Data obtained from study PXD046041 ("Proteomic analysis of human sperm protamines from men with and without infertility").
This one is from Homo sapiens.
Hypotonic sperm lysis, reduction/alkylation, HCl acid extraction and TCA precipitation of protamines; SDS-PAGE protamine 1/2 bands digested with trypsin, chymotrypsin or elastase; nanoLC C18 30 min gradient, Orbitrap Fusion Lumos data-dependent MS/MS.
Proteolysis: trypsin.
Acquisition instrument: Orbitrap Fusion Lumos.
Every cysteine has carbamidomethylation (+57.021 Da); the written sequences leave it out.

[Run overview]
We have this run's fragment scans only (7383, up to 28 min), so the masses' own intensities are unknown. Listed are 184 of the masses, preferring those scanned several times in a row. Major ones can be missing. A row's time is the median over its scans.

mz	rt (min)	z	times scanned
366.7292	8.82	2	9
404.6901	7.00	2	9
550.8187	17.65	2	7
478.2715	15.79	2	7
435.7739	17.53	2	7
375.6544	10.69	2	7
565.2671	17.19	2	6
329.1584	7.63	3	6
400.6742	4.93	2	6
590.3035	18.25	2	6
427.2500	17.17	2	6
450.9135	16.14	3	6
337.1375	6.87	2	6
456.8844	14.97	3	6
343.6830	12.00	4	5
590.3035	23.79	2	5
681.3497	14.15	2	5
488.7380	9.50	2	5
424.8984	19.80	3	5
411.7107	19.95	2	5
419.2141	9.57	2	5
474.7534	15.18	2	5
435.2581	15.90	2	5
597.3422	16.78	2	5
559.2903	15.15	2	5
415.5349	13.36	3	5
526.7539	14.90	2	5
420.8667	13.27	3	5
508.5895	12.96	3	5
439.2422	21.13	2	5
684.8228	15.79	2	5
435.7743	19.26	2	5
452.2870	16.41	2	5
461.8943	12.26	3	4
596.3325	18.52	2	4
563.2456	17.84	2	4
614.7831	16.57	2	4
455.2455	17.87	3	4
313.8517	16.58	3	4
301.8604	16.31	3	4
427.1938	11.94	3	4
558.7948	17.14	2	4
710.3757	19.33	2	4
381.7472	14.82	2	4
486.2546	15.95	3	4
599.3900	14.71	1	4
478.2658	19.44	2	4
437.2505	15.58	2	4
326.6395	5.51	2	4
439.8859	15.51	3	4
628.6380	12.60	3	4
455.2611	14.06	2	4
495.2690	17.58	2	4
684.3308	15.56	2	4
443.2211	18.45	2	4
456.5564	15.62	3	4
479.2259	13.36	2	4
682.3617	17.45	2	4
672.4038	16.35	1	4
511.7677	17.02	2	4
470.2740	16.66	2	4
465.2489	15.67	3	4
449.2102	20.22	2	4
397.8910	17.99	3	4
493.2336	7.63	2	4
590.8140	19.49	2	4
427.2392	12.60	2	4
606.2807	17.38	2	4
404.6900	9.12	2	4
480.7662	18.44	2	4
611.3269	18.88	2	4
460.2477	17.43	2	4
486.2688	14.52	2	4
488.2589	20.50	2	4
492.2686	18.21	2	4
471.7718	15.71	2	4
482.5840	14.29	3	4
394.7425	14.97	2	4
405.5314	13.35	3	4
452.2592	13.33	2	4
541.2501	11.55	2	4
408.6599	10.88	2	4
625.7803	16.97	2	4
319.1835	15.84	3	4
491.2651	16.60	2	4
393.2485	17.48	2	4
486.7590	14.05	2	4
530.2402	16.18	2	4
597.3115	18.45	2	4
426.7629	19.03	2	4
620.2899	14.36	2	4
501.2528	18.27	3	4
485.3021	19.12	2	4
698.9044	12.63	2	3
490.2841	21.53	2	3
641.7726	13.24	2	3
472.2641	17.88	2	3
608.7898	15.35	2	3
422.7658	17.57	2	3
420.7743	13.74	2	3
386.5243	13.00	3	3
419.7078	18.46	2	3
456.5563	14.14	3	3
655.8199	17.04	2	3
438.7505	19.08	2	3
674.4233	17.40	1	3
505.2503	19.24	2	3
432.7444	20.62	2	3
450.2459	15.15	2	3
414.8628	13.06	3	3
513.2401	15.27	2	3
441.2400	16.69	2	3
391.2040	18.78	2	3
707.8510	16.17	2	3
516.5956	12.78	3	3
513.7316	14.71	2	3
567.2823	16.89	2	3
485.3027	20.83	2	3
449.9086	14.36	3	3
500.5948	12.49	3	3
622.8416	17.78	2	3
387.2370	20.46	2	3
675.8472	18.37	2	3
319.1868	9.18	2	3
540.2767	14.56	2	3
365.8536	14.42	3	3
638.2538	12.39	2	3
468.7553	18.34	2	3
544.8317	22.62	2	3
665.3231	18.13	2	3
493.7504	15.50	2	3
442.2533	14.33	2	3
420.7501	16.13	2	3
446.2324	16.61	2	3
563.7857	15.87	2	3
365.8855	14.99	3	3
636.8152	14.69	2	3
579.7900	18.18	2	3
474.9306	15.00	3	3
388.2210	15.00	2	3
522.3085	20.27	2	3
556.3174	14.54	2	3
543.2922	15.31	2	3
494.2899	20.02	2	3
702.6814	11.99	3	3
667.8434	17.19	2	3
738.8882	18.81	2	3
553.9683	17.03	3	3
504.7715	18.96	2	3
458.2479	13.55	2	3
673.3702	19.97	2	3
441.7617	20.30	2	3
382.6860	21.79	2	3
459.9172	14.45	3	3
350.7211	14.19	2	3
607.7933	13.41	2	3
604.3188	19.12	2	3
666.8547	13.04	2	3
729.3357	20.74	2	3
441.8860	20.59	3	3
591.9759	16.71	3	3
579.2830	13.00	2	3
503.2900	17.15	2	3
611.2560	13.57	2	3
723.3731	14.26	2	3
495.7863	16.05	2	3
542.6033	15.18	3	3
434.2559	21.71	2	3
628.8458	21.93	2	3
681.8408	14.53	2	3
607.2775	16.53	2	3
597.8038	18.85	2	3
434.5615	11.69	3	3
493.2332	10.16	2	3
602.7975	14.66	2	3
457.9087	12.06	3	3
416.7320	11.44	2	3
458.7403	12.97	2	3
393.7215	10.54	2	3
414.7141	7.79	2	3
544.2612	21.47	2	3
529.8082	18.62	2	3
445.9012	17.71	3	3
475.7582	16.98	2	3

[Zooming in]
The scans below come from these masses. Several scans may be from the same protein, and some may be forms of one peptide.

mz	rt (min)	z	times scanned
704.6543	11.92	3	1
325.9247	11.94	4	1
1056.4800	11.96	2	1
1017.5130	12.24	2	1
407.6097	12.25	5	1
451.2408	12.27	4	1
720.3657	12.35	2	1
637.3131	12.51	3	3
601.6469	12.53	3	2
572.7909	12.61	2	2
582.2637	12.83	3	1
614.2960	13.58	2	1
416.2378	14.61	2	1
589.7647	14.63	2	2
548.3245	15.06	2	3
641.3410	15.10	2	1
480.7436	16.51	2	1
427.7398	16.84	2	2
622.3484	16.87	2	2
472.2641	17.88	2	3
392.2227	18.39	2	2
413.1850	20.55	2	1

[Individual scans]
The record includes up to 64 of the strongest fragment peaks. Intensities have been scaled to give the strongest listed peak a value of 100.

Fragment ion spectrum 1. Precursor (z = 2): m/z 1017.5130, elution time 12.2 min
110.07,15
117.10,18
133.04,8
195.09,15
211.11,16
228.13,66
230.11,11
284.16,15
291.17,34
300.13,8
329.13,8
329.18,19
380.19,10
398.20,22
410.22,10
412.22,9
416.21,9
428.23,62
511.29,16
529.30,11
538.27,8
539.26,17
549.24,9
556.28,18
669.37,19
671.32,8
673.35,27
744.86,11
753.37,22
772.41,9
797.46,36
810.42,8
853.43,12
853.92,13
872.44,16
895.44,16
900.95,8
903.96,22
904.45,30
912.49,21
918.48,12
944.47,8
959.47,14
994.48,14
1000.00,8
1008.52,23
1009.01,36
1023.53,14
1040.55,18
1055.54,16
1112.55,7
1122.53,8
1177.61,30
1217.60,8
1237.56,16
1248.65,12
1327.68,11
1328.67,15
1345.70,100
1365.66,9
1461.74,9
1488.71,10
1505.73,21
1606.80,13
Suggested sequence: VQTSLCPAHQDKLQHGSK
ID confidence: 0.99
Alternatives: none
Fragment annotation: [(1345.70, "y12"), (228.13, "b2"), (428.23, "y4"), (1009.01, "precursor-NH3²⁺"), (797.46, "y7"), (291.17, "y3"), (904.45, "y16²⁺ isotope"), (1177.61, "y10"), (673.35, "y12²⁺"), (1008.52, "precursor-H2O²⁺"), (903.96, "y16²⁺"), (398.20, "b4-H2O"), (753.37, "y13²⁺"), (912.49, "y8"), (1505.73, "y13"), (669.37, "y6"), (329.18, "b3"), (1040.55, "y9"), (556.28, "y5"), (539.26, "y5-NH3"), (872.44, "b15²⁺"), (1237.56, "b11"), (211.11, "b2-NH3"), (895.44, "y16-NH3²⁺"), (511.29, "b5-H2O"), (195.09, "int(HG)"), (1328.67, "y12-NH3"), (110.07, "immonium H"), (959.47, "y17-NH3²⁺"), (1023.53, "y9-NH3"), (994.48, "b9"), (1606.80, "b14"), (853.43, "y15²⁺"), (1248.65, "y11"), (529.30, "b5"), (230.11, "int(QT)"), (1327.68, "y12-H2O"), (1488.71, "y13-NH3"), (410.22, "y4-H2O"), (1365.66, "b12"), (416.21, "b4"), (549.24, "int(PAHQD)"), (1122.53, "b10"), (133.04, "immonium C(cam)"), (671.32, "b6-H2O"), (329.13, "int(CPA)"), (538.27, "y5-H2O"), (900.95, "b16²⁺")]

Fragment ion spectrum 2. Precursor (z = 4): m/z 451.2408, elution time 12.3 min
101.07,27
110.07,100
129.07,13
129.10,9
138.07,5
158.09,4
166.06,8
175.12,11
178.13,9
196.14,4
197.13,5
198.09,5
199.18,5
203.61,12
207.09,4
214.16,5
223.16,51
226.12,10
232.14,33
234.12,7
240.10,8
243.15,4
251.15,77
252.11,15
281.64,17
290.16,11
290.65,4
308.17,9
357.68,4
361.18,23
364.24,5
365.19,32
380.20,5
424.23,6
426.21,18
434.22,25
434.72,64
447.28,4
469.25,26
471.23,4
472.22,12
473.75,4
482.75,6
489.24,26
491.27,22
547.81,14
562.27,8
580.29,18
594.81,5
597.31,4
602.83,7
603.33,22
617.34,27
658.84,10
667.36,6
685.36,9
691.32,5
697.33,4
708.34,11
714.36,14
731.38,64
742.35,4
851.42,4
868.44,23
Suggested sequence: HLGGSQQLLHNKQEGR
ID confidence: 0.99
Alternatives: none
Fragment annotation: [(110.07, "immonium H"), (251.15, "b2"), (434.72, "y7²⁺"), (731.38, "y6"), (223.16, "a2"), (232.14, "y2"), (365.19, "b4"), (617.34, "y5"), (101.07, "immonium Q"), (489.24, "y4"), (434.22, "b5-H2O"), (361.18, "y3"), (868.44, "y7"), (491.27, "y8²⁺"), (603.33, "y10-NH3²⁺"), (580.29, "b6"), (426.21, "y7-NH3²⁺"), (281.64, "b6-H2O²⁺"), (252.11, "int(HN)"), (714.36, "y6-NH3"), (547.81, "y9²⁺"), (472.22, "y4-NH3"), (290.16, "b3-H2O"), (175.12, "y1"), (708.34, "b7"), (308.17, "b3"), (562.27, "b6-H2O"), (602.83, "y10-H2O²⁺"), (667.36, "y11-NH3²⁺"), (482.75, "y8-NH3²⁺"), (691.32, "b7-NH3"), (364.24, "int(LLH)"), (380.20, "int(HNK)"), (471.23, "y4-H2O"), (243.15, "int(NK)"), (158.09, "y1-NH3"), (851.42, "y7-NH3"), (357.68, "y6-NH3²⁺"), (290.65, "b6²⁺")]

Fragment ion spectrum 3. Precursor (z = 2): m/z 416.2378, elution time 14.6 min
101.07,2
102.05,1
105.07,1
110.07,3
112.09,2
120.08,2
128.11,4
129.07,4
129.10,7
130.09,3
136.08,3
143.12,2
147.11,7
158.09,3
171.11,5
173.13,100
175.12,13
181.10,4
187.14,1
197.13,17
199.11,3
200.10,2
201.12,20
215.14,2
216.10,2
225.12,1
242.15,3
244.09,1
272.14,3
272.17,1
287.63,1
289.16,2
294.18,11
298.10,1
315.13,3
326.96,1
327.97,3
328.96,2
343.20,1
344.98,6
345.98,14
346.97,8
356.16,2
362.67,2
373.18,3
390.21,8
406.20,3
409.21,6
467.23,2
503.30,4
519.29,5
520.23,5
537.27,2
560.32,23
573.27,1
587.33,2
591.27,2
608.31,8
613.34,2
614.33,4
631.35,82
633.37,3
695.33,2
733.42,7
Suggested sequence: SIAGLTNR
ID confidence: 0.99
Alternatives: none
Fragment annotation: [(173.13, "a2"), (631.35, "y6"), (560.32, "y5"), (201.12, "b2"), (197.13, "int(LT-H2O)"), (175.12, "y1"), (390.21, "y3"), (171.11, "int(GL)"), (129.07, "int(AG)"), (503.30, "y4"), (614.33, "y6-NH3"), (272.14, "y2-NH3"), (373.18, "y3-NH3"), (158.09, "y1-NH3"), (242.15, "int(IAG)"), (143.12, "int(GL-CO)"), (613.34, "y6-H2O"), (289.16, "y2"), (101.07, "int(AG-CO)"), (216.10, "int(TN)"), (215.14, "int(LT)"), (112.09, "immonium R-NH3"), (187.14, "int(LT-CO)"), (343.20, "int(AGLT)")]

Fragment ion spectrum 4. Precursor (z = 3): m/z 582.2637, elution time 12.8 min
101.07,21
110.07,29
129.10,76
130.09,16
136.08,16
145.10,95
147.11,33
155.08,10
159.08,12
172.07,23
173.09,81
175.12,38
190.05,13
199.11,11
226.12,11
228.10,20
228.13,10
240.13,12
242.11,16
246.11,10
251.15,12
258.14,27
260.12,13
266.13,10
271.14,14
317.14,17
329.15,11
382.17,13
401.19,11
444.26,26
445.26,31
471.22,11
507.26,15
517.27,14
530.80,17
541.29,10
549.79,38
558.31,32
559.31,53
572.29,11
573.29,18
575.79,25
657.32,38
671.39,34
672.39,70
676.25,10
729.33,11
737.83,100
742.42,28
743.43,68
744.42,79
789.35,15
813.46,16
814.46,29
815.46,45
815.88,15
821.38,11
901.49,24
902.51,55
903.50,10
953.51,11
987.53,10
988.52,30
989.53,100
Suggested sequence: no peptide assigned

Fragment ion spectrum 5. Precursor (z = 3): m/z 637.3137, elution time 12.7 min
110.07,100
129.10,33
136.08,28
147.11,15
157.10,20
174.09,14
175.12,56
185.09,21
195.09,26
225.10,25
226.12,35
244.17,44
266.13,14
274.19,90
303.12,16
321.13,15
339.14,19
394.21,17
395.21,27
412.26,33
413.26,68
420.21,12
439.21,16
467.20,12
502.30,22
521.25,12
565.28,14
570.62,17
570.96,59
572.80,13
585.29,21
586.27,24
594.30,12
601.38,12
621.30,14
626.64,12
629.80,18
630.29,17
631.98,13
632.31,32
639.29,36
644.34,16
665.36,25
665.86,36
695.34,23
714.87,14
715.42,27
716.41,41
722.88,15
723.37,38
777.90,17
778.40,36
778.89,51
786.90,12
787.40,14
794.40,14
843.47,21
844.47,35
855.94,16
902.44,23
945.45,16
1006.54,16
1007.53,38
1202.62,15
Suggested sequence: NSHQNKGHYQ[Deamidated]NVVEVR
ID confidence: 0.75
Alternatives: NSHQNKGHYQN[Deamidated]VVEVR (prob. 0.25)
The site of the modification is ambiguous.
Fragment annotation, taking the likeliest candidate: [(110.07, "immonium H"), (274.19, "y2"), (175.12, "y1"), (1007.53, "y8"), (665.86, "y11²⁺ isotope"), (844.47, "y7"), (136.08, "immonium Y"), (715.42, "y6"), (665.36, "y11²⁺"), (225.10, "b4-H2O²⁺"), (502.30, "y4"), (339.14, "b3"), (777.90, "y13-NH3²⁺"), (439.21, "a4"), (321.13, "b3-H2O"), (174.09, "a2"), (572.80, "y9²⁺"), (601.38, "y5"), (467.20, "b4")]

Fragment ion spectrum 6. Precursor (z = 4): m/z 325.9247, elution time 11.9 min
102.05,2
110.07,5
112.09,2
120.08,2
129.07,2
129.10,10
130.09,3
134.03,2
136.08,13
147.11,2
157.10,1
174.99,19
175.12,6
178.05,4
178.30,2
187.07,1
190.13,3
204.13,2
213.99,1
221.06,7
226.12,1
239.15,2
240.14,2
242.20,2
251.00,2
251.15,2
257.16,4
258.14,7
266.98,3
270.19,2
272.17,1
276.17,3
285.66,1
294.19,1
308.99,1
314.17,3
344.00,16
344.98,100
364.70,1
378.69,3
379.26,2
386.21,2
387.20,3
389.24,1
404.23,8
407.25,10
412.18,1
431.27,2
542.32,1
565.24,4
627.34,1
Suggested sequence: RLHYGENGVQK
ID confidence: 0.99
Alternatives: none
Fragment annotation: [(136.08, "immonium Y"), (407.25, "b3"), (129.10, "y1-H2O"), (258.14, "y2-NH3"), (110.07, "immonium H"), (257.16, "y2-H2O"), (314.17, "b5²⁺"), (130.09, "y1-NH3"), (378.69, "b6²⁺"), (204.13, "b3²⁺"), (379.26, "a3"), (102.05, "immonium E"), (270.19, "b2"), (147.11, "y1"), (242.20, "a2"), (112.09, "immonium R-NH3"), (627.34, "b5"), (285.66, "b4²⁺"), (389.24, "b3-H2O")]

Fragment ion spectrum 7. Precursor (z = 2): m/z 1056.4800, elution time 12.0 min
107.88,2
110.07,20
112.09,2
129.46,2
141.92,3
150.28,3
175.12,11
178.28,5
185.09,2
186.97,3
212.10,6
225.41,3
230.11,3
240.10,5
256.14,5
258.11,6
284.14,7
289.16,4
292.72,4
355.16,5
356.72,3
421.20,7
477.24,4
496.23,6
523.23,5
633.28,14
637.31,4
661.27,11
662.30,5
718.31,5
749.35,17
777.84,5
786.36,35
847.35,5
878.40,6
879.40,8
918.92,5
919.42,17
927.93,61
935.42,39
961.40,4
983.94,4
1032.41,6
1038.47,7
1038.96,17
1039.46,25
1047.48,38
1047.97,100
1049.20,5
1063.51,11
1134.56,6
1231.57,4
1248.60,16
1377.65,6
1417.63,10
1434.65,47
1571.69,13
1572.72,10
Suggested sequence: QEPWHGENAKGESGQSTNR
ID confidence: 0.99
Alternatives: none
Fragment annotation: [(1047.97, "precursor-NH3²⁺"), (927.93, "y17²⁺"), (1434.65, "y14"), (935.42, "y9"), (1047.48, "precursor-H2O²⁺"), (786.36, "y15²⁺"), (110.07, "immonium H"), (919.42, "y17-NH3²⁺"), (749.35, "y7"), (1248.60, "y12"), (1571.69, "y15"), (175.12, "y1"), (661.27, "b5-NH3"), (1063.51, "y10"), (1417.63, "y14-NH3"), (879.40, "y16²⁺"), (284.14, "int(PW)"), (421.20, "int(PWH)"), (1377.65, "y13"), (1134.56, "y11"), (878.40, "y8"), (1032.41, "b9-NH3"), (258.11, "b2"), (918.92, "y17-H2O²⁺"), (240.10, "b2-H2O"), (523.23, "b4-H2O"), (847.35, "b7-NH3"), (718.31, "b6-NH3"), (777.84, "y15-NH3²⁺"), (355.16, "b3"), (256.14, "int(PW-CO)"), (289.16, "y2"), (983.94, "y18-NH3²⁺"), (477.24, "y4"), (1231.57, "y12-NH3"), (961.40, "b8-NH3"), (230.11, "a2"), (112.09, "immonium R-NH3")]

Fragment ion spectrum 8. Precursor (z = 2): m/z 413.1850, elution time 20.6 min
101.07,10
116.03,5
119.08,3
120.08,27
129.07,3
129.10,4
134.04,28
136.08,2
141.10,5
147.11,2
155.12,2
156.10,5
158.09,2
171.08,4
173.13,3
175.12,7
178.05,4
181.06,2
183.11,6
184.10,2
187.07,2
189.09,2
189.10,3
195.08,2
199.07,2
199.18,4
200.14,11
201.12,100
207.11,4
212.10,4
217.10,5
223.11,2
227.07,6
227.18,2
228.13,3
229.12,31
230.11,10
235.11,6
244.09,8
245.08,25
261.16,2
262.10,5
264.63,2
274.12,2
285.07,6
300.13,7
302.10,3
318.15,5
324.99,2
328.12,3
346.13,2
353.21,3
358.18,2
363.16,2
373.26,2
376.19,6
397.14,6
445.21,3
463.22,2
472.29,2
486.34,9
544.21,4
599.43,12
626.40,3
Suggested sequence: DIFSTQD
ID confidence: 0.95
Alternatives: none
Fragment annotation: [(201.12, "a2"), (229.12, "b2"), (134.04, "y1"), (120.08, "immonium F"), (245.08, "y2-NH3"), (101.07, "immonium Q"), (230.11, "int(TQ)"), (244.09, "y2-H2O"), (235.11, "int(FS)"), (376.19, "b3"), (262.10, "y2"), (217.10, "int(FS-H2O)"), (116.03, "y1-H2O"), (212.10, "int(TQ-H2O)"), (207.11, "int(FS-CO)"), (171.08, "int(ST-H2O)"), (445.21, "b4-H2O"), (363.16, "y3"), (189.09, "int(ST)"), (358.18, "b3-H2O"), (463.22, "b4"), (346.13, "y3-NH3"), (261.16, "int(IF)")]

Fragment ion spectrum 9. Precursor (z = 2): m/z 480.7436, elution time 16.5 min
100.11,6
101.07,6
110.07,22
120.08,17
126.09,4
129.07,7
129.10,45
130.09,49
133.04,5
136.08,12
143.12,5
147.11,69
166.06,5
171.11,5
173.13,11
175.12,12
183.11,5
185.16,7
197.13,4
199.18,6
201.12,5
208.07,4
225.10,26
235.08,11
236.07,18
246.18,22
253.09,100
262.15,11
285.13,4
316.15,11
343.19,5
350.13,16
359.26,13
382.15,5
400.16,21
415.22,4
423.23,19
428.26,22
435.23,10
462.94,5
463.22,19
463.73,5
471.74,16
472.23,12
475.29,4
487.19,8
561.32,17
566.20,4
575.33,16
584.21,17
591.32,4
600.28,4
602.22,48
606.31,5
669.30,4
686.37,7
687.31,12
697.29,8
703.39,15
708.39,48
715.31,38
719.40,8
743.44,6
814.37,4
Suggested sequence: DHFSDLVK
ID confidence: 0.99
Alternatives: none
Fragment annotation: [(253.09, "b2"), (147.11, "y1"), (130.09, "y1-NH3"), (602.22, "b5"), (708.39, "y6"), (129.10, "y1-H2O"), (715.31, "b6"), (225.10, "a2"), (110.07, "immonium H"), (246.18, "y2"), (400.16, "b3"), (463.22, "int(FSDL)"), (423.23, "y7²⁺"), (120.08, "immonium F"), (561.32, "y5"), (584.21, "b5-H2O"), (471.74, "precursor-H2O²⁺"), (350.13, "int(FSD)"), (359.26, "y3"), (472.23, "precursor-NH3²⁺"), (687.31, "a6"), (235.08, "b2-H2O"), (316.15, "int(SDL)"), (697.29, "b6-H2O"), (487.19, "b4"), (382.15, "b3-H2O"), (814.37, "b7"), (285.13, "int(HF)")]

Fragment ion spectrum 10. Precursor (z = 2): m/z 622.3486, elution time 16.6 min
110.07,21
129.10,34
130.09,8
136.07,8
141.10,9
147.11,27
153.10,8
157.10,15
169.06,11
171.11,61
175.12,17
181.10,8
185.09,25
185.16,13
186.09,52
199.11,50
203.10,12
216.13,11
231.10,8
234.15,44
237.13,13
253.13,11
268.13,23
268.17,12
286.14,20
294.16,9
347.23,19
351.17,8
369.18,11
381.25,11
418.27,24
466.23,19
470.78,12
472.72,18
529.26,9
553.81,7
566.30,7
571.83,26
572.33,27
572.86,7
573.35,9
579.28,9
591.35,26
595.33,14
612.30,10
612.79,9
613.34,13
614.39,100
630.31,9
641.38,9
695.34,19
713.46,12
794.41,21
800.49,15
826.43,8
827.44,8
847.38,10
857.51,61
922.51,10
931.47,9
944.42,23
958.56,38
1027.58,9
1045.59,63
Suggested sequence: TPSTGSVPVALSK
ID confidence: 0.99
Alternatives: none
Fragment annotation: [(614.39, "y6"), (1045.59, "y11"), (857.51, "y9"), (171.11, "a2"), (199.11, "b2"), (234.15, "y2"), (958.56, "y10"), (129.10, "y1-H2O"), (147.11, "y1"), (572.33, "y12²⁺ isotope"), (571.83, "y12²⁺"), (185.09, "int(PS)"), (418.27, "y4"), (268.13, "b3-H2O"), (286.14, "b3"), (347.23, "y3"), (800.49, "y8"), (157.10, "int(PS-CO)"), (613.34, "precursor-H2O²⁺"), (470.78, "y10-H2O²⁺"), (713.46, "y7"), (268.17, "int(PVA)"), (369.18, "b4-H2O"), (216.13, "y2-H2O"), (381.25, "int(PVAL)"), (612.30, "b7-H2O"), (1027.58, "y11-H2O"), (529.26, "int(PSTGSV)"), (630.31, "b7"), (130.09, "y1-NH3"), (181.10, "b2-H2O"), (826.43, "b9")]

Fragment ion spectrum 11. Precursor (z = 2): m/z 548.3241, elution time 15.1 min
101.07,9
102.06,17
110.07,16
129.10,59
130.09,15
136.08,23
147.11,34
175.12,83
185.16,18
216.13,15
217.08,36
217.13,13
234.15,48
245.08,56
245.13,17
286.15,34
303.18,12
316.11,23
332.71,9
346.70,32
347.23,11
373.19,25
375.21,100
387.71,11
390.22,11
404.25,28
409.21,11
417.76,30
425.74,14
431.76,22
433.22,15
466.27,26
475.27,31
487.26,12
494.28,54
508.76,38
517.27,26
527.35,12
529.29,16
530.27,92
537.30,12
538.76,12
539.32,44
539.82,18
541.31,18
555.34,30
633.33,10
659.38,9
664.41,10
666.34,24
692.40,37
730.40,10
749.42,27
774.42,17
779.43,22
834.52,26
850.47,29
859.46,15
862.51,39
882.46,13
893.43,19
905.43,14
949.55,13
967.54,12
Suggested sequence: RLWVHGLSK
ID confidence: 0.99
Alternatives: none
Fragment annotation: [(375.21, "b6²⁺"), (129.10, "y1-H2O"), (234.15, "y2"), (539.32, "precursor-H2O²⁺"), (862.51, "b7"), (692.40, "b5"), (147.11, "y1"), (346.70, "b5²⁺"), (475.27, "b8²⁺"), (555.34, "b4"), (404.25, "y4"), (749.42, "b6"), (466.27, "b8-H2O²⁺"), (834.52, "a7"), (431.76, "b7²⁺"), (539.82, "precursor-NH3²⁺"), (541.31, "y5"), (110.07, "immonium H"), (130.09, "y1-NH3"), (216.13, "y2-H2O"), (949.55, "b8"), (527.35, "a4"), (347.23, "y3"), (664.41, "a5")]

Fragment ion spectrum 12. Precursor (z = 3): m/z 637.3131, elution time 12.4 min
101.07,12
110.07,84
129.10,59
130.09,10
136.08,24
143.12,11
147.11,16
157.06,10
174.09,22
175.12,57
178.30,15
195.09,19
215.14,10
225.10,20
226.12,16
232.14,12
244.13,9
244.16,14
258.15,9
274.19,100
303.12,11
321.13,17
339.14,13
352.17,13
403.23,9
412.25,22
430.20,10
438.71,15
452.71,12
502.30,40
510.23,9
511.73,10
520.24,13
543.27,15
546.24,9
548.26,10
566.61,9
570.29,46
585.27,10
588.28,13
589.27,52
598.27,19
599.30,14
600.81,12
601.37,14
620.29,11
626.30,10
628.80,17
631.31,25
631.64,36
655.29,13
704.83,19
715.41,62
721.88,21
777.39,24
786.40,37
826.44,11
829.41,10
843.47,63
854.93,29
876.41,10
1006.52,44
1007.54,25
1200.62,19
Suggested sequence: NSHQ[Deamidated]NKGHYQNVVEVR
ID confidence: 0.95
Alternatives: NSHQN[Deamidated]KGHYQNVVEVR (prob. 0.05)
The site of the modification is ambiguous.
Fragment annotation, taking the likeliest candidate: [(274.19, "y2"), (110.07, "immonium H"), (843.47, "y7"), (715.41, "y6"), (175.12, "y1"), (589.27, "b10-H2O²⁺"), (570.29, "y14³⁺"), (502.30, "y4"), (786.40, "y13²⁺"), (631.64, "precursor-NH3³⁺"), (854.93, "y14²⁺"), (631.31, "precursor-H2O³⁺"), (777.39, "y13-H2O²⁺"), (136.08, "immonium Y"), (174.09, "a2"), (721.88, "y12²⁺"), (225.10, "int(SH)"), (195.09, "int(GH)"), (1200.62, "y10"), (598.27, "b10²⁺"), (704.83, "b12²⁺"), (321.13, "b3-H2O"), (601.37, "y5"), (599.30, "y15³⁺"), (655.29, "b11²⁺"), (339.14, "b3"), (101.07, "immonium Q"), (600.81, "y10²⁺"), (452.71, "b8²⁺"), (826.44, "y7-NH3"), (403.23, "y3")]

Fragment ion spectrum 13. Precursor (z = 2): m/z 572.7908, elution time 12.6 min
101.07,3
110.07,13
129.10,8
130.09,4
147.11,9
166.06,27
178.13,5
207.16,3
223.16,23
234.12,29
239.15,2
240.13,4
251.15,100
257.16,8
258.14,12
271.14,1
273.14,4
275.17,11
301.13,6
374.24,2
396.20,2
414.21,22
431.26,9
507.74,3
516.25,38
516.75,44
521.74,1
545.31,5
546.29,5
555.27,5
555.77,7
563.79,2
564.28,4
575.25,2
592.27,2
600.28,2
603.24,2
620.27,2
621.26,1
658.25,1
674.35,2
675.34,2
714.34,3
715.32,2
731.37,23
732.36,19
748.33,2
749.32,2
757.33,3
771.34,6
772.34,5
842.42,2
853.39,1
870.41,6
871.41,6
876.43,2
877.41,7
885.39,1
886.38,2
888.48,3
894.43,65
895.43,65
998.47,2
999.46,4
Suggested sequence: LHYGENGVQK
ID confidence: 0.99
Alternatives: none
Fragment annotation: [(251.15, "b2"), (894.43, "y8"), (516.75, "y9²⁺ isotope"), (516.25, "y9²⁺"), (223.16, "a2"), (731.37, "y7"), (414.21, "b3"), (110.07, "immonium H"), (258.14, "y2-NH3"), (275.17, "y2"), (431.26, "y4"), (147.11, "y1"), (129.10, "y1-H2O"), (257.16, "y2-H2O"), (877.41, "y8-NH3"), (870.41, "b8"), (301.13, "int(HY)"), (771.34, "b7"), (545.31, "y5"), (130.09, "y1-NH3"), (564.28, "precursor-NH3²⁺"), (273.14, "int(HY-CO)"), (101.07, "immonium Q"), (507.74, "y9-NH3²⁺"), (714.34, "y7-NH3"), (600.28, "b5"), (998.47, "b9"), (842.42, "a8"), (374.24, "y3"), (563.79, "precursor-H2O²⁺"), (674.35, "y6"), (876.43, "y8-H2O"), (396.20, "b3-H2O"), (853.39, "b8-NH3"), (271.14, "int(NGV)")]

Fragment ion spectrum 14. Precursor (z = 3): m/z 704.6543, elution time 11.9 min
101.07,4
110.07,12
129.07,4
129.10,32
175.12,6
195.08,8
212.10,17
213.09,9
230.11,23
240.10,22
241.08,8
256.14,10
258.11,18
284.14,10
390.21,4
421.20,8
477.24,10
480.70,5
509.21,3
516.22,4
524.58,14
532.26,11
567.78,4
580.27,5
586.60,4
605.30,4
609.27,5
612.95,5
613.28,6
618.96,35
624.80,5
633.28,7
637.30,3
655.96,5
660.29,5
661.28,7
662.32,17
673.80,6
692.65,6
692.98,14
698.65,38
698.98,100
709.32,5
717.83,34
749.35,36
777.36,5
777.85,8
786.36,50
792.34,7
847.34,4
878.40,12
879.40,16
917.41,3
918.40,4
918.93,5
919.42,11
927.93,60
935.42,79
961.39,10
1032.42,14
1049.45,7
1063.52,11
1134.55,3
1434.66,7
The same neutral mass as scan 7, at another charge and at about the same time. Recurring here: scan 7's y8, y9, y10, y11, y14, y15²⁺, y16²⁺ and y17²⁺.
Suggested sequence: QEPWHGENAKGESGQSTNR
ID confidence: 0.99
Alternatives: none
Fragment annotation: [(698.98, "precursor-NH3³⁺"), (935.42, "y9"), (927.93, "y17²⁺"), (786.36, "y15²⁺"), (698.65, "precursor-H2O³⁺"), (749.35, "y7"), (618.96, "y17³⁺"), (717.83, "y14²⁺"), (230.11, "a2"), (240.10, "b2-H2O"), (258.11, "b2"), (662.32, "y6"), (879.40, "y16²⁺"), (1032.42, "b9-NH3"), (878.40, "y8"), (110.07, "immonium H"), (532.26, "y10²⁺"), (1063.52, "y10"), (919.42, "y17-NH3²⁺"), (477.24, "y4"), (256.14, "int(PW-CO)"), (284.14, "int(PW)"), (961.39, "b8-NH3"), (241.08, "b2-NH3"), (777.85, "y15-NH3²⁺"), (421.20, "int(PWH)"), (1434.66, "y14"), (661.28, "b5-NH3"), (1049.45, "b9"), (175.12, "y1"), (673.80, "b12-NH3²⁺"), (580.27, "b10-H2O²⁺"), (624.80, "y12²⁺"), (660.29, "b5-H2O"), (709.32, "y14-NH3²⁺"), (918.93, "y17-H2O²⁺"), (609.27, "b11-NH3²⁺"), (777.36, "y15-H2O²⁺"), (480.70, "b8-H2O²⁺"), (918.40, "y9-NH3"), (847.34, "b7-NH3"), (586.60, "y16³⁺"), (605.30, "y5"), (516.22, "b9-H2O²⁺"), (101.07, "a1"), (567.78, "y11²⁺"), (390.21, "y3"), (1134.55, "y11"), (917.41, "y9-H2O")]

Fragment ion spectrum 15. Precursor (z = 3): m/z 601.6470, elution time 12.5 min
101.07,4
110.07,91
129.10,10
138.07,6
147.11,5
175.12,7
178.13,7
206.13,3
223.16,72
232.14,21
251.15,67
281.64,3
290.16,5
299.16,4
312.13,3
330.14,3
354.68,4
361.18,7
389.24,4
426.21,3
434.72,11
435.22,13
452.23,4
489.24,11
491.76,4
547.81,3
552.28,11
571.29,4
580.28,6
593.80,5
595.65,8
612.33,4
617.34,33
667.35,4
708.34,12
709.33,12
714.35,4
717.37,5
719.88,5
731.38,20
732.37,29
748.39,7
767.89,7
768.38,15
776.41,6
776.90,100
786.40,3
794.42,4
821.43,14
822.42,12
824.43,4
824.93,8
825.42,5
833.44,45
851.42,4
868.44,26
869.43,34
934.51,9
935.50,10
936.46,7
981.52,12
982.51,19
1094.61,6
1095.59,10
Relative to scan 2, the neutral mass is about 0.99 Da heavier. Shared peaks include scan 2's b2, b6, b7, y1, y2, y3, y4 and y5. Shifted by that mass, divided by the ion's charge: scan 2's y6 to 732.37, y7 to 869.43, y7²⁺ to 435.22, y8²⁺ to 491.76.
Suggested sequence: HLGGSQQLLHN[Deamidated]KQEGR
ID confidence: 0.90
Alternatives: none
Fragment annotation: [(776.90, "y14²⁺"), (110.07, "immonium H"), (223.16, "a2"), (251.15, "b2"), (833.44, "y15²⁺"), (869.43, "y7"), (617.34, "y5"), (732.37, "y6"), (232.14, "y2"), (982.51, "y8"), (768.38, "y14-NH3²⁺"), (821.43, "b8"), (435.22, "y7²⁺"), (708.34, "b7"), (489.24, "y4"), (1095.59, "y9"), (934.51, "b9"), (595.65, "precursor-H2O³⁺"), (824.93, "y15-NH3²⁺"), (748.39, "y13²⁺"), (767.89, "y14-H2O²⁺"), (175.12, "y1"), (361.18, "y3"), (580.28, "b6"), (290.16, "b3-H2O"), (593.80, "b11²⁺"), (719.88, "y12²⁺"), (354.68, "b7²⁺"), (491.76, "y8²⁺"), (667.35, "y11-H2O²⁺"), (101.07, "immonium Q"), (824.43, "y15-H2O²⁺"), (714.35, "y6-H2O"), (452.23, "b5"), (612.33, "y10²⁺"), (851.42, "y7-H2O"), (281.64, "b6-H2O²⁺"), (426.21, "y7-H2O²⁺"), (330.14, "int(GGSQ)"), (786.40, "b14²⁺")]

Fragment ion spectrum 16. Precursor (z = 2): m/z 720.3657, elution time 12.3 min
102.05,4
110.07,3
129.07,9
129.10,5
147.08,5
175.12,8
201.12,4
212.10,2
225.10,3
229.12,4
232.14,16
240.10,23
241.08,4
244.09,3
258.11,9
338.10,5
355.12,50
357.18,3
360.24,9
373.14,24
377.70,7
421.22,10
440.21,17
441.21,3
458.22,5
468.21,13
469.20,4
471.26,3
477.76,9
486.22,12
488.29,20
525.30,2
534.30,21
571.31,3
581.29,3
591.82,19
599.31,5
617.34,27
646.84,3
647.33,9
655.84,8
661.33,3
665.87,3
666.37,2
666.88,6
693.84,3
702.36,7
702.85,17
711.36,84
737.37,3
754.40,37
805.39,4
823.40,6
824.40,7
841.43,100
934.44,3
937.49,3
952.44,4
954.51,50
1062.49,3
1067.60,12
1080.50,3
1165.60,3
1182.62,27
Suggested sequence: EQDLLSHEQKGR
ID confidence: 0.99
Alternatives: none
Fragment annotation: [(841.43, "y7"), (711.36, "precursor-H2O²⁺"), (355.12, "b3-H2O"), (954.51, "y8"), (754.40, "y6"), (1182.62, "y10"), (617.34, "y5"), (373.14, "b3"), (240.10, "b2-H2O"), (534.30, "y9²⁺"), (488.29, "y4"), (591.82, "y10²⁺"), (232.14, "y2"), (468.21, "b4-H2O"), (486.22, "b4"), (1067.60, "y9"), (421.22, "y7²⁺"), (647.33, "y11-NH3²⁺"), (477.76, "y8²⁺"), (360.24, "y3"), (258.11, "b2"), (175.12, "y1"), (655.84, "y11²⁺"), (824.40, "y7-NH3"), (377.70, "y6²⁺"), (599.31, "b5"), (458.22, "a4"), (241.08, "b2-NH3"), (469.20, "b4-NH3"), (952.44, "b8"), (229.12, "int(DL)"), (805.39, "b7-H2O"), (102.05, "a1"), (201.12, "int(LS)"), (110.07, "immonium H"), (244.09, "int(QD)"), (937.49, "y8-NH3"), (646.84, "y11-H2O²⁺"), (581.29, "b5-H2O"), (737.37, "y6-NH3"), (1062.49, "b9-H2O"), (571.31, "a5"), (225.10, "int(SH)"), (357.18, "int(QDL)"), (1165.60, "y10-NH3"), (1080.50, "b9"), (525.30, "y9-H2O²⁺")]

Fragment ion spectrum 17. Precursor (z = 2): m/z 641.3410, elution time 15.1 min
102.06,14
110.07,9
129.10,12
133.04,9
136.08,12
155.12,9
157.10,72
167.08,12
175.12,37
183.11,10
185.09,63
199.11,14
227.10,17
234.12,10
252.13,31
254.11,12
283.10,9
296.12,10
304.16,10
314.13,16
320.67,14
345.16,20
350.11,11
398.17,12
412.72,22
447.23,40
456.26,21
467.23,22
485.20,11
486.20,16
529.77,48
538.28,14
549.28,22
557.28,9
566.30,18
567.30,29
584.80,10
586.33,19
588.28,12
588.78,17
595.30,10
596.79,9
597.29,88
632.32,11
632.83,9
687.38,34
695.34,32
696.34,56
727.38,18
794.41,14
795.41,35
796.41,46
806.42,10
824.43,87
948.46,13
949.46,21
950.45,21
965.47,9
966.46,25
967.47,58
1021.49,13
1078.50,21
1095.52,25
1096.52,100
Suggested sequence: LACIHTSPLNR
ID confidence: 0.99
Alternatives: none
Fragment annotation: [(824.43, "y7"), (696.34, "b6"), (175.12, "y1"), (687.38, "y6"), (412.72, "y7²⁺"), (549.28, "y9²⁺"), (345.16, "b3"), (586.33, "y5"), (595.30, "b5"), (806.42, "y7-H2O"), (584.80, "y10²⁺"), (632.83, "precursor-NH3²⁺"), (110.07, "immonium H"), (133.04, "immonium C(cam)")]

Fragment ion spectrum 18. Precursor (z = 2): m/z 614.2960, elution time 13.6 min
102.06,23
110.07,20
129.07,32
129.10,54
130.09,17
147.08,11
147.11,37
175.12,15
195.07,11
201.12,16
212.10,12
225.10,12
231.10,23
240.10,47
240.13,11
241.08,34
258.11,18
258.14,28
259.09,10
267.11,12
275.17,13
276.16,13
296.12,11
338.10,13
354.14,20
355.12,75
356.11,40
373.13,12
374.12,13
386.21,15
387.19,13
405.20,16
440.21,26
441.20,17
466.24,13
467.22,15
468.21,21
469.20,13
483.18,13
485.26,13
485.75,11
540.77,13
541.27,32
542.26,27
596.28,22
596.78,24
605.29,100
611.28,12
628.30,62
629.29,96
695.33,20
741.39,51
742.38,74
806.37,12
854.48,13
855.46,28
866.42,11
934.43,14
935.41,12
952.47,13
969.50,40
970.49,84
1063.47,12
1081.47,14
Relative to scan 16, this peptide measures about 212.14 Da lighter. The peaks in common include that scan's b2 and b3. Moved by the same mass: scan 16's y4 to 276.16 (y2 here), y5 to 405.20 (y3 here), y6 to 542.26 (y4 here), y7 to 629.29 (y5 here), y8 to 742.38 (y6 here).
Suggested sequence: EQDLLSHEQ[Deamidated]K
ID confidence: 0.98
Alternatives: none
Fragment annotation: [(605.29, "precursor-H2O²⁺"), (629.29, "y5"), (970.49, "y8"), (355.12, "b3-H2O"), (742.38, "y6"), (129.10, "y1-H2O"), (240.10, "b2-H2O"), (356.11, "b3-NH3"), (147.11, "y1"), (241.08, "b2-NH3"), (541.27, "y9-NH3²⁺"), (855.46, "y7"), (258.14, "y2-H2O"), (542.26, "y4"), (231.10, "int(EQ[Deamidated]-CO)"), (102.06, "a1"), (468.21, "b4-H2O"), (354.14, "int(SHE)"), (110.07, "immonium H"), (258.11, "b2"), (130.09, "y1-NH3"), (201.12, "int(LS)"), (405.20, "y3"), (467.22, "int(LSHE)"), (934.43, "b8-H2O"), (1081.47, "b9"), (952.47, "y8-H2O"), (276.16, "y2"), (387.19, "y3-H2O"), (469.20, "b4-NH3"), (483.18, "int(SHEQ[Deamidated])"), (540.77, "y9-H2O²⁺"), (1063.47, "b9-H2O"), (806.37, "b7-NH3"), (267.11, "int(HE)"), (611.28, "y5-H2O"), (935.41, "b8-NH3"), (225.10, "int(SH)"), (373.13, "b3"), (485.75, "y8²⁺"), (259.09, "int(EQ[Deamidated])")]

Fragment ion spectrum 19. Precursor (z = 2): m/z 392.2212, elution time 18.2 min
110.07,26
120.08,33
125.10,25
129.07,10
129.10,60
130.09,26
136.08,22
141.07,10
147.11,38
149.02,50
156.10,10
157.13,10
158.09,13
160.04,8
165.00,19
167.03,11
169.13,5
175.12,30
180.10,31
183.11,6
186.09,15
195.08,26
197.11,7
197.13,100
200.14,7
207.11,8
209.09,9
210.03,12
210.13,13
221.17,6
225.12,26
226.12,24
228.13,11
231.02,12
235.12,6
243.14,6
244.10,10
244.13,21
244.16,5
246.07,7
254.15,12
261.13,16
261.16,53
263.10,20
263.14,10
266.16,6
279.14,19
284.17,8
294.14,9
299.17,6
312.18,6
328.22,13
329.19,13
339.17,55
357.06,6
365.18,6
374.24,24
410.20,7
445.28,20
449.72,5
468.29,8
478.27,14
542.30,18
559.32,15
Suggested sequence: [Gln->pyro-Glu]-QLNALNK
ID confidence: 0.99
Alternatives: none
Fragment annotation: [(197.13, "a2"), (129.10, "y1-H2O"), (339.17, "b3"), (261.16, "y2"), (147.11, "y1"), (130.09, "y1-NH3"), (225.12, "b2"), (374.24, "y3"), (244.13, "y2-NH3"), (445.28, "y4"), (542.30, "y5-NH3"), (559.32, "y5"), (207.11, "b2-H2O"), (410.20, "b4"), (299.17, "int(LNA)"), (243.14, "y2-H2O")]

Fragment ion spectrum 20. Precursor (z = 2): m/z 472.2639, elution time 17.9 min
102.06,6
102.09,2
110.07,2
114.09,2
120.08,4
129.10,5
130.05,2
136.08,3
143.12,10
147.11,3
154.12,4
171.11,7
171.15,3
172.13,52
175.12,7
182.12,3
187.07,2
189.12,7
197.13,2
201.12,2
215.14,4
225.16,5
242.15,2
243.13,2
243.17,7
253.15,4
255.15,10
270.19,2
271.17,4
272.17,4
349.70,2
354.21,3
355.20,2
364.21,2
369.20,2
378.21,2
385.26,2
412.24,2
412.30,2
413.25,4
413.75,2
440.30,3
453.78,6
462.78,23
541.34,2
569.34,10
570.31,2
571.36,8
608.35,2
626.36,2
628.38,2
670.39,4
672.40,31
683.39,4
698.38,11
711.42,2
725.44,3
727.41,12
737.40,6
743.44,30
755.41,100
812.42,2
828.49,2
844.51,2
Suggested sequence: IRGLEEGLG
ID confidence: 0.98
Alternatives: none
Fragment annotation: [(755.41, "b7"), (727.41, "a7"), (698.38, "b6"), (569.34, "b5"), (189.12, "y2"), (171.11, "y2-H2O"), (737.40, "b7-H2O"), (102.06, "immonium E"), (440.30, "b4"), (412.30, "a4"), (270.19, "b2"), (378.21, "b7²⁺"), (812.42, "y8-H2O"), (369.20, "b7-H2O²⁺"), (349.70, "b6²⁺")]

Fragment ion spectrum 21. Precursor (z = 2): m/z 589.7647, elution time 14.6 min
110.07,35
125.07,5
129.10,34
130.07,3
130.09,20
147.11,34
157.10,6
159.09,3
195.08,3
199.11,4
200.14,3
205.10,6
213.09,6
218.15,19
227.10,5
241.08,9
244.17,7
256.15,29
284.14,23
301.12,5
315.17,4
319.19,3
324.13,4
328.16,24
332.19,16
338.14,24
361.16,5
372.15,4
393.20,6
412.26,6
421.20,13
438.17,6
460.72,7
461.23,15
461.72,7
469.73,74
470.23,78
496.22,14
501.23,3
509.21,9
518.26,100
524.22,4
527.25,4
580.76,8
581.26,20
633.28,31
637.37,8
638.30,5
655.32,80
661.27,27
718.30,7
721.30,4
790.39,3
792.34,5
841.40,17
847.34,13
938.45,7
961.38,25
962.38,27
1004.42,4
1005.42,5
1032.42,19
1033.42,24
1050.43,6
Suggested sequence: [Gln->pyro-Glu]-QEPWHGENAK
ID confidence: 0.99
Alternatives: none
Fragment annotation: [(518.26, "y5"), (655.32, "y6"), (470.23, "y8²⁺ isotope"), (469.73, "y8²⁺"), (110.07, "immonium H"), (147.11, "y1"), (129.10, "y1-H2O"), (633.28, "a5"), (256.15, "int(PW-CO)"), (661.27, "b5"), (962.38, "b8 isotope"), (961.38, "b8"), (328.16, "y6²⁺"), (338.14, "b3"), (1033.42, "b9 isotope"), (284.14, "int(PW)"), (130.09, "y1-NH3"), (581.26, "precursor-NH3²⁺"), (1032.42, "b9"), (218.15, "y2"), (841.40, "y7"), (332.19, "y3"), (496.22, "a4"), (847.34, "b7"), (421.20, "y7²⁺"), (241.08, "b2"), (580.76, "precursor-H2O²⁺"), (718.30, "b6"), (938.45, "y8"), (460.72, "y8-H2O²⁺"), (213.09, "a2"), (438.17, "int(HGEN)"), (227.10, "int(EP)"), (301.12, "int(GEN)"), (638.30, "y6-NH3"), (1005.42, "a9 isotope"), (315.17, "y3-NH3"), (1004.42, "a9"), (524.22, "b4"), (721.30, "int(PWHGEN)"), (324.13, "int(HGE)"), (372.15, "int(GENA)"), (199.11, "int(EP-CO)"), (159.09, "immonium W"), (501.23, "y5-NH3"), (200.14, "y2-H2O")]

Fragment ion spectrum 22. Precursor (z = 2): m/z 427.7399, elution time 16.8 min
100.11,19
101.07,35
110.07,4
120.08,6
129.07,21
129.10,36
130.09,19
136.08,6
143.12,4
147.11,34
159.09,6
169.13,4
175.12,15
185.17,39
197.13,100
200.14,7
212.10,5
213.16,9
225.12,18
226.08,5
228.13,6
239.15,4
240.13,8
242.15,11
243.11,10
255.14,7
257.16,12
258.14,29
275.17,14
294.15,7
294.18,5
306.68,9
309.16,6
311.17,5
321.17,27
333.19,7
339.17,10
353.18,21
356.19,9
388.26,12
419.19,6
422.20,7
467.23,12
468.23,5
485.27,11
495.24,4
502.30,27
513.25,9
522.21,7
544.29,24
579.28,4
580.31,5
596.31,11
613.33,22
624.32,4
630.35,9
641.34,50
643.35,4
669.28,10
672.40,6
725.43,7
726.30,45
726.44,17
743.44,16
Suggested sequence: [Gln->pyro-Glu]-QIQNLQK
ID confidence: 0.99
Alternatives: none
Fragment annotation: [(197.13, "a2"), (129.10, "y1-H2O"), (101.07, "immonium Q"), (147.11, "y1"), (258.14, "y2-NH3"), (502.30, "y4"), (613.33, "y5-NH3"), (353.18, "b3"), (130.09, "y1-NH3"), (225.12, "b2"), (743.44, "y6"), (275.17, "y2"), (257.16, "y2-H2O"), (388.26, "y3"), (485.27, "y4-NH3"), (356.19, "int(IQN)"), (630.35, "y5"), (580.31, "b5")]

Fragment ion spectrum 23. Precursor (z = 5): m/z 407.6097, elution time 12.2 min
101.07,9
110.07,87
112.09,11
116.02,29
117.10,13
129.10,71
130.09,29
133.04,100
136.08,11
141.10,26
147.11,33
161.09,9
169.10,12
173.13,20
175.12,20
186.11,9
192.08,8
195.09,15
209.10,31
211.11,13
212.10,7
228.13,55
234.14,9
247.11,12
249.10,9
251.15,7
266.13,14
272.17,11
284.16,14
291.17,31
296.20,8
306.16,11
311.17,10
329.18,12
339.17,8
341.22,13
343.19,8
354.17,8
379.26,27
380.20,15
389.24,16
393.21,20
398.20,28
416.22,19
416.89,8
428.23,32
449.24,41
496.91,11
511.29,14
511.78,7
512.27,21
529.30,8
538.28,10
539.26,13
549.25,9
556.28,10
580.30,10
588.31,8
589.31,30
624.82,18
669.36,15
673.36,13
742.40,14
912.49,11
The same neutral mass as scan 1, at another charge and at about the same time. Recurring here: scan 1's b4, b5, y3, y4, y5, y6, y8 and y12²⁺.
Suggested sequence: VQTSLCPAHQDKLQHGSK
ID confidence: 0.99
Alternatives: none
Fragment annotation: [(133.04, "immonium C(cam)"), (110.07, "immonium H"), (129.10, "y1-H2O"), (228.13, "b2"), (449.24, "y12³⁺"), (147.11, "y1"), (428.23, "y4"), (291.17, "y3"), (209.10, "int(AH)"), (589.31, "y10²⁺"), (130.09, "y1-NH3"), (398.20, "b4-H2O"), (141.10, "int(PA-CO)"), (512.27, "b5-NH3"), (393.21, "y10³⁺"), (416.22, "b4"), (624.82, "y11²⁺"), (669.36, "y6"), (195.09, "int(HG)"), (511.29, "b5-H2O"), (266.13, "int(HQ)"), (211.11, "b2-NH3"), (673.36, "y12²⁺"), (539.26, "y5-NH3"), (329.18, "b3"), (169.10, "int(PA)"), (306.16, "int(PAH)"), (912.49, "y8"), (580.30, "y10-H2O²⁺"), (556.28, "y5"), (311.17, "b3-H2O"), (549.25, "int(PAHQD)"), (234.14, "y2"), (101.07, "immonium Q"), (529.30, "b5"), (416.89, "y11³⁺"), (511.78, "y9-H2O²⁺")]

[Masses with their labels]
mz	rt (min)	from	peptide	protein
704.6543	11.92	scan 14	QEPWHGENAKGESGQSTNR	SEMG1
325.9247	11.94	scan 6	RLHYGENGVQK	SEMG1
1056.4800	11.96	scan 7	QEPWHGENAKGESGQSTNR	SEMG1
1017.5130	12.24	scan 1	VQTSLCPAHQDKLQHGSK	SEMG1
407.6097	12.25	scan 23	VQTSLCPAHQDKLQHGSK	SEMG1
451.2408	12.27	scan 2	HLGGSQQLLHNKQEGR	SEMG1
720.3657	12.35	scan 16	EQDLLSHEQKGR	SEMG1
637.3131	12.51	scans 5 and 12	NSHQ[Deamidated]NKGHYQNVVEVR (site uncertain)	SEMG1
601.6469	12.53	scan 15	HLGGSQQLLHN[Deamidated]KQEGR	SEMG1
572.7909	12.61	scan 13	LHYGENGVQK	SEMG1
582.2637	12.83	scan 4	no label	-
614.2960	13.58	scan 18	EQDLLSHEQ[Deamidated]K	SEMG1
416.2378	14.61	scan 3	SIAGLTNR	C10orf120
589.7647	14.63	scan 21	[Gln->pyro-Glu]-QEPWHGENAK	SEMG1
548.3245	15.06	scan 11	RLWVHGLSK	SEMG1 (or a close relative)
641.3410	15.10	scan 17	LACIHTSPLNR	SPACA1
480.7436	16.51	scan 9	DHFSDLVK	C10orf120
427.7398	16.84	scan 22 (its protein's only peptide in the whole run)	[Gln->pyro-Glu]-QIQNLQK	PRKAR1A (rests on one peptide)
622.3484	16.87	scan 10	TPSTGSVPVALSK	TMEM190
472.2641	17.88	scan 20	IRGLEEGLG	CENPA
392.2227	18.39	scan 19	[Gln->pyro-Glu]-QLNALNK	AKR1A1 (or a close relative)
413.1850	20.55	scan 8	DIFSTQD	SEMG1

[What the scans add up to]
- Scans 1, 2, 5, 6, 7, 8, 11, 12, 13, 14, 15, 16, 18, 21 and 23: 11 peptides of Semenogelin-1 (SEMG1, P04279). These scans cover residues 99-114, 165-173, 212-227, 234-258, 297-307 and 395-425 of its 462 residues. 1 of the peptides could also come from a close relative.
- Scans 3 and 9: 2 peptides of Uncharacterized protein C10orf120 (C10orf120, Q5SQS8). These scans cover residues 275-282 and 306-313 of its 335 residues.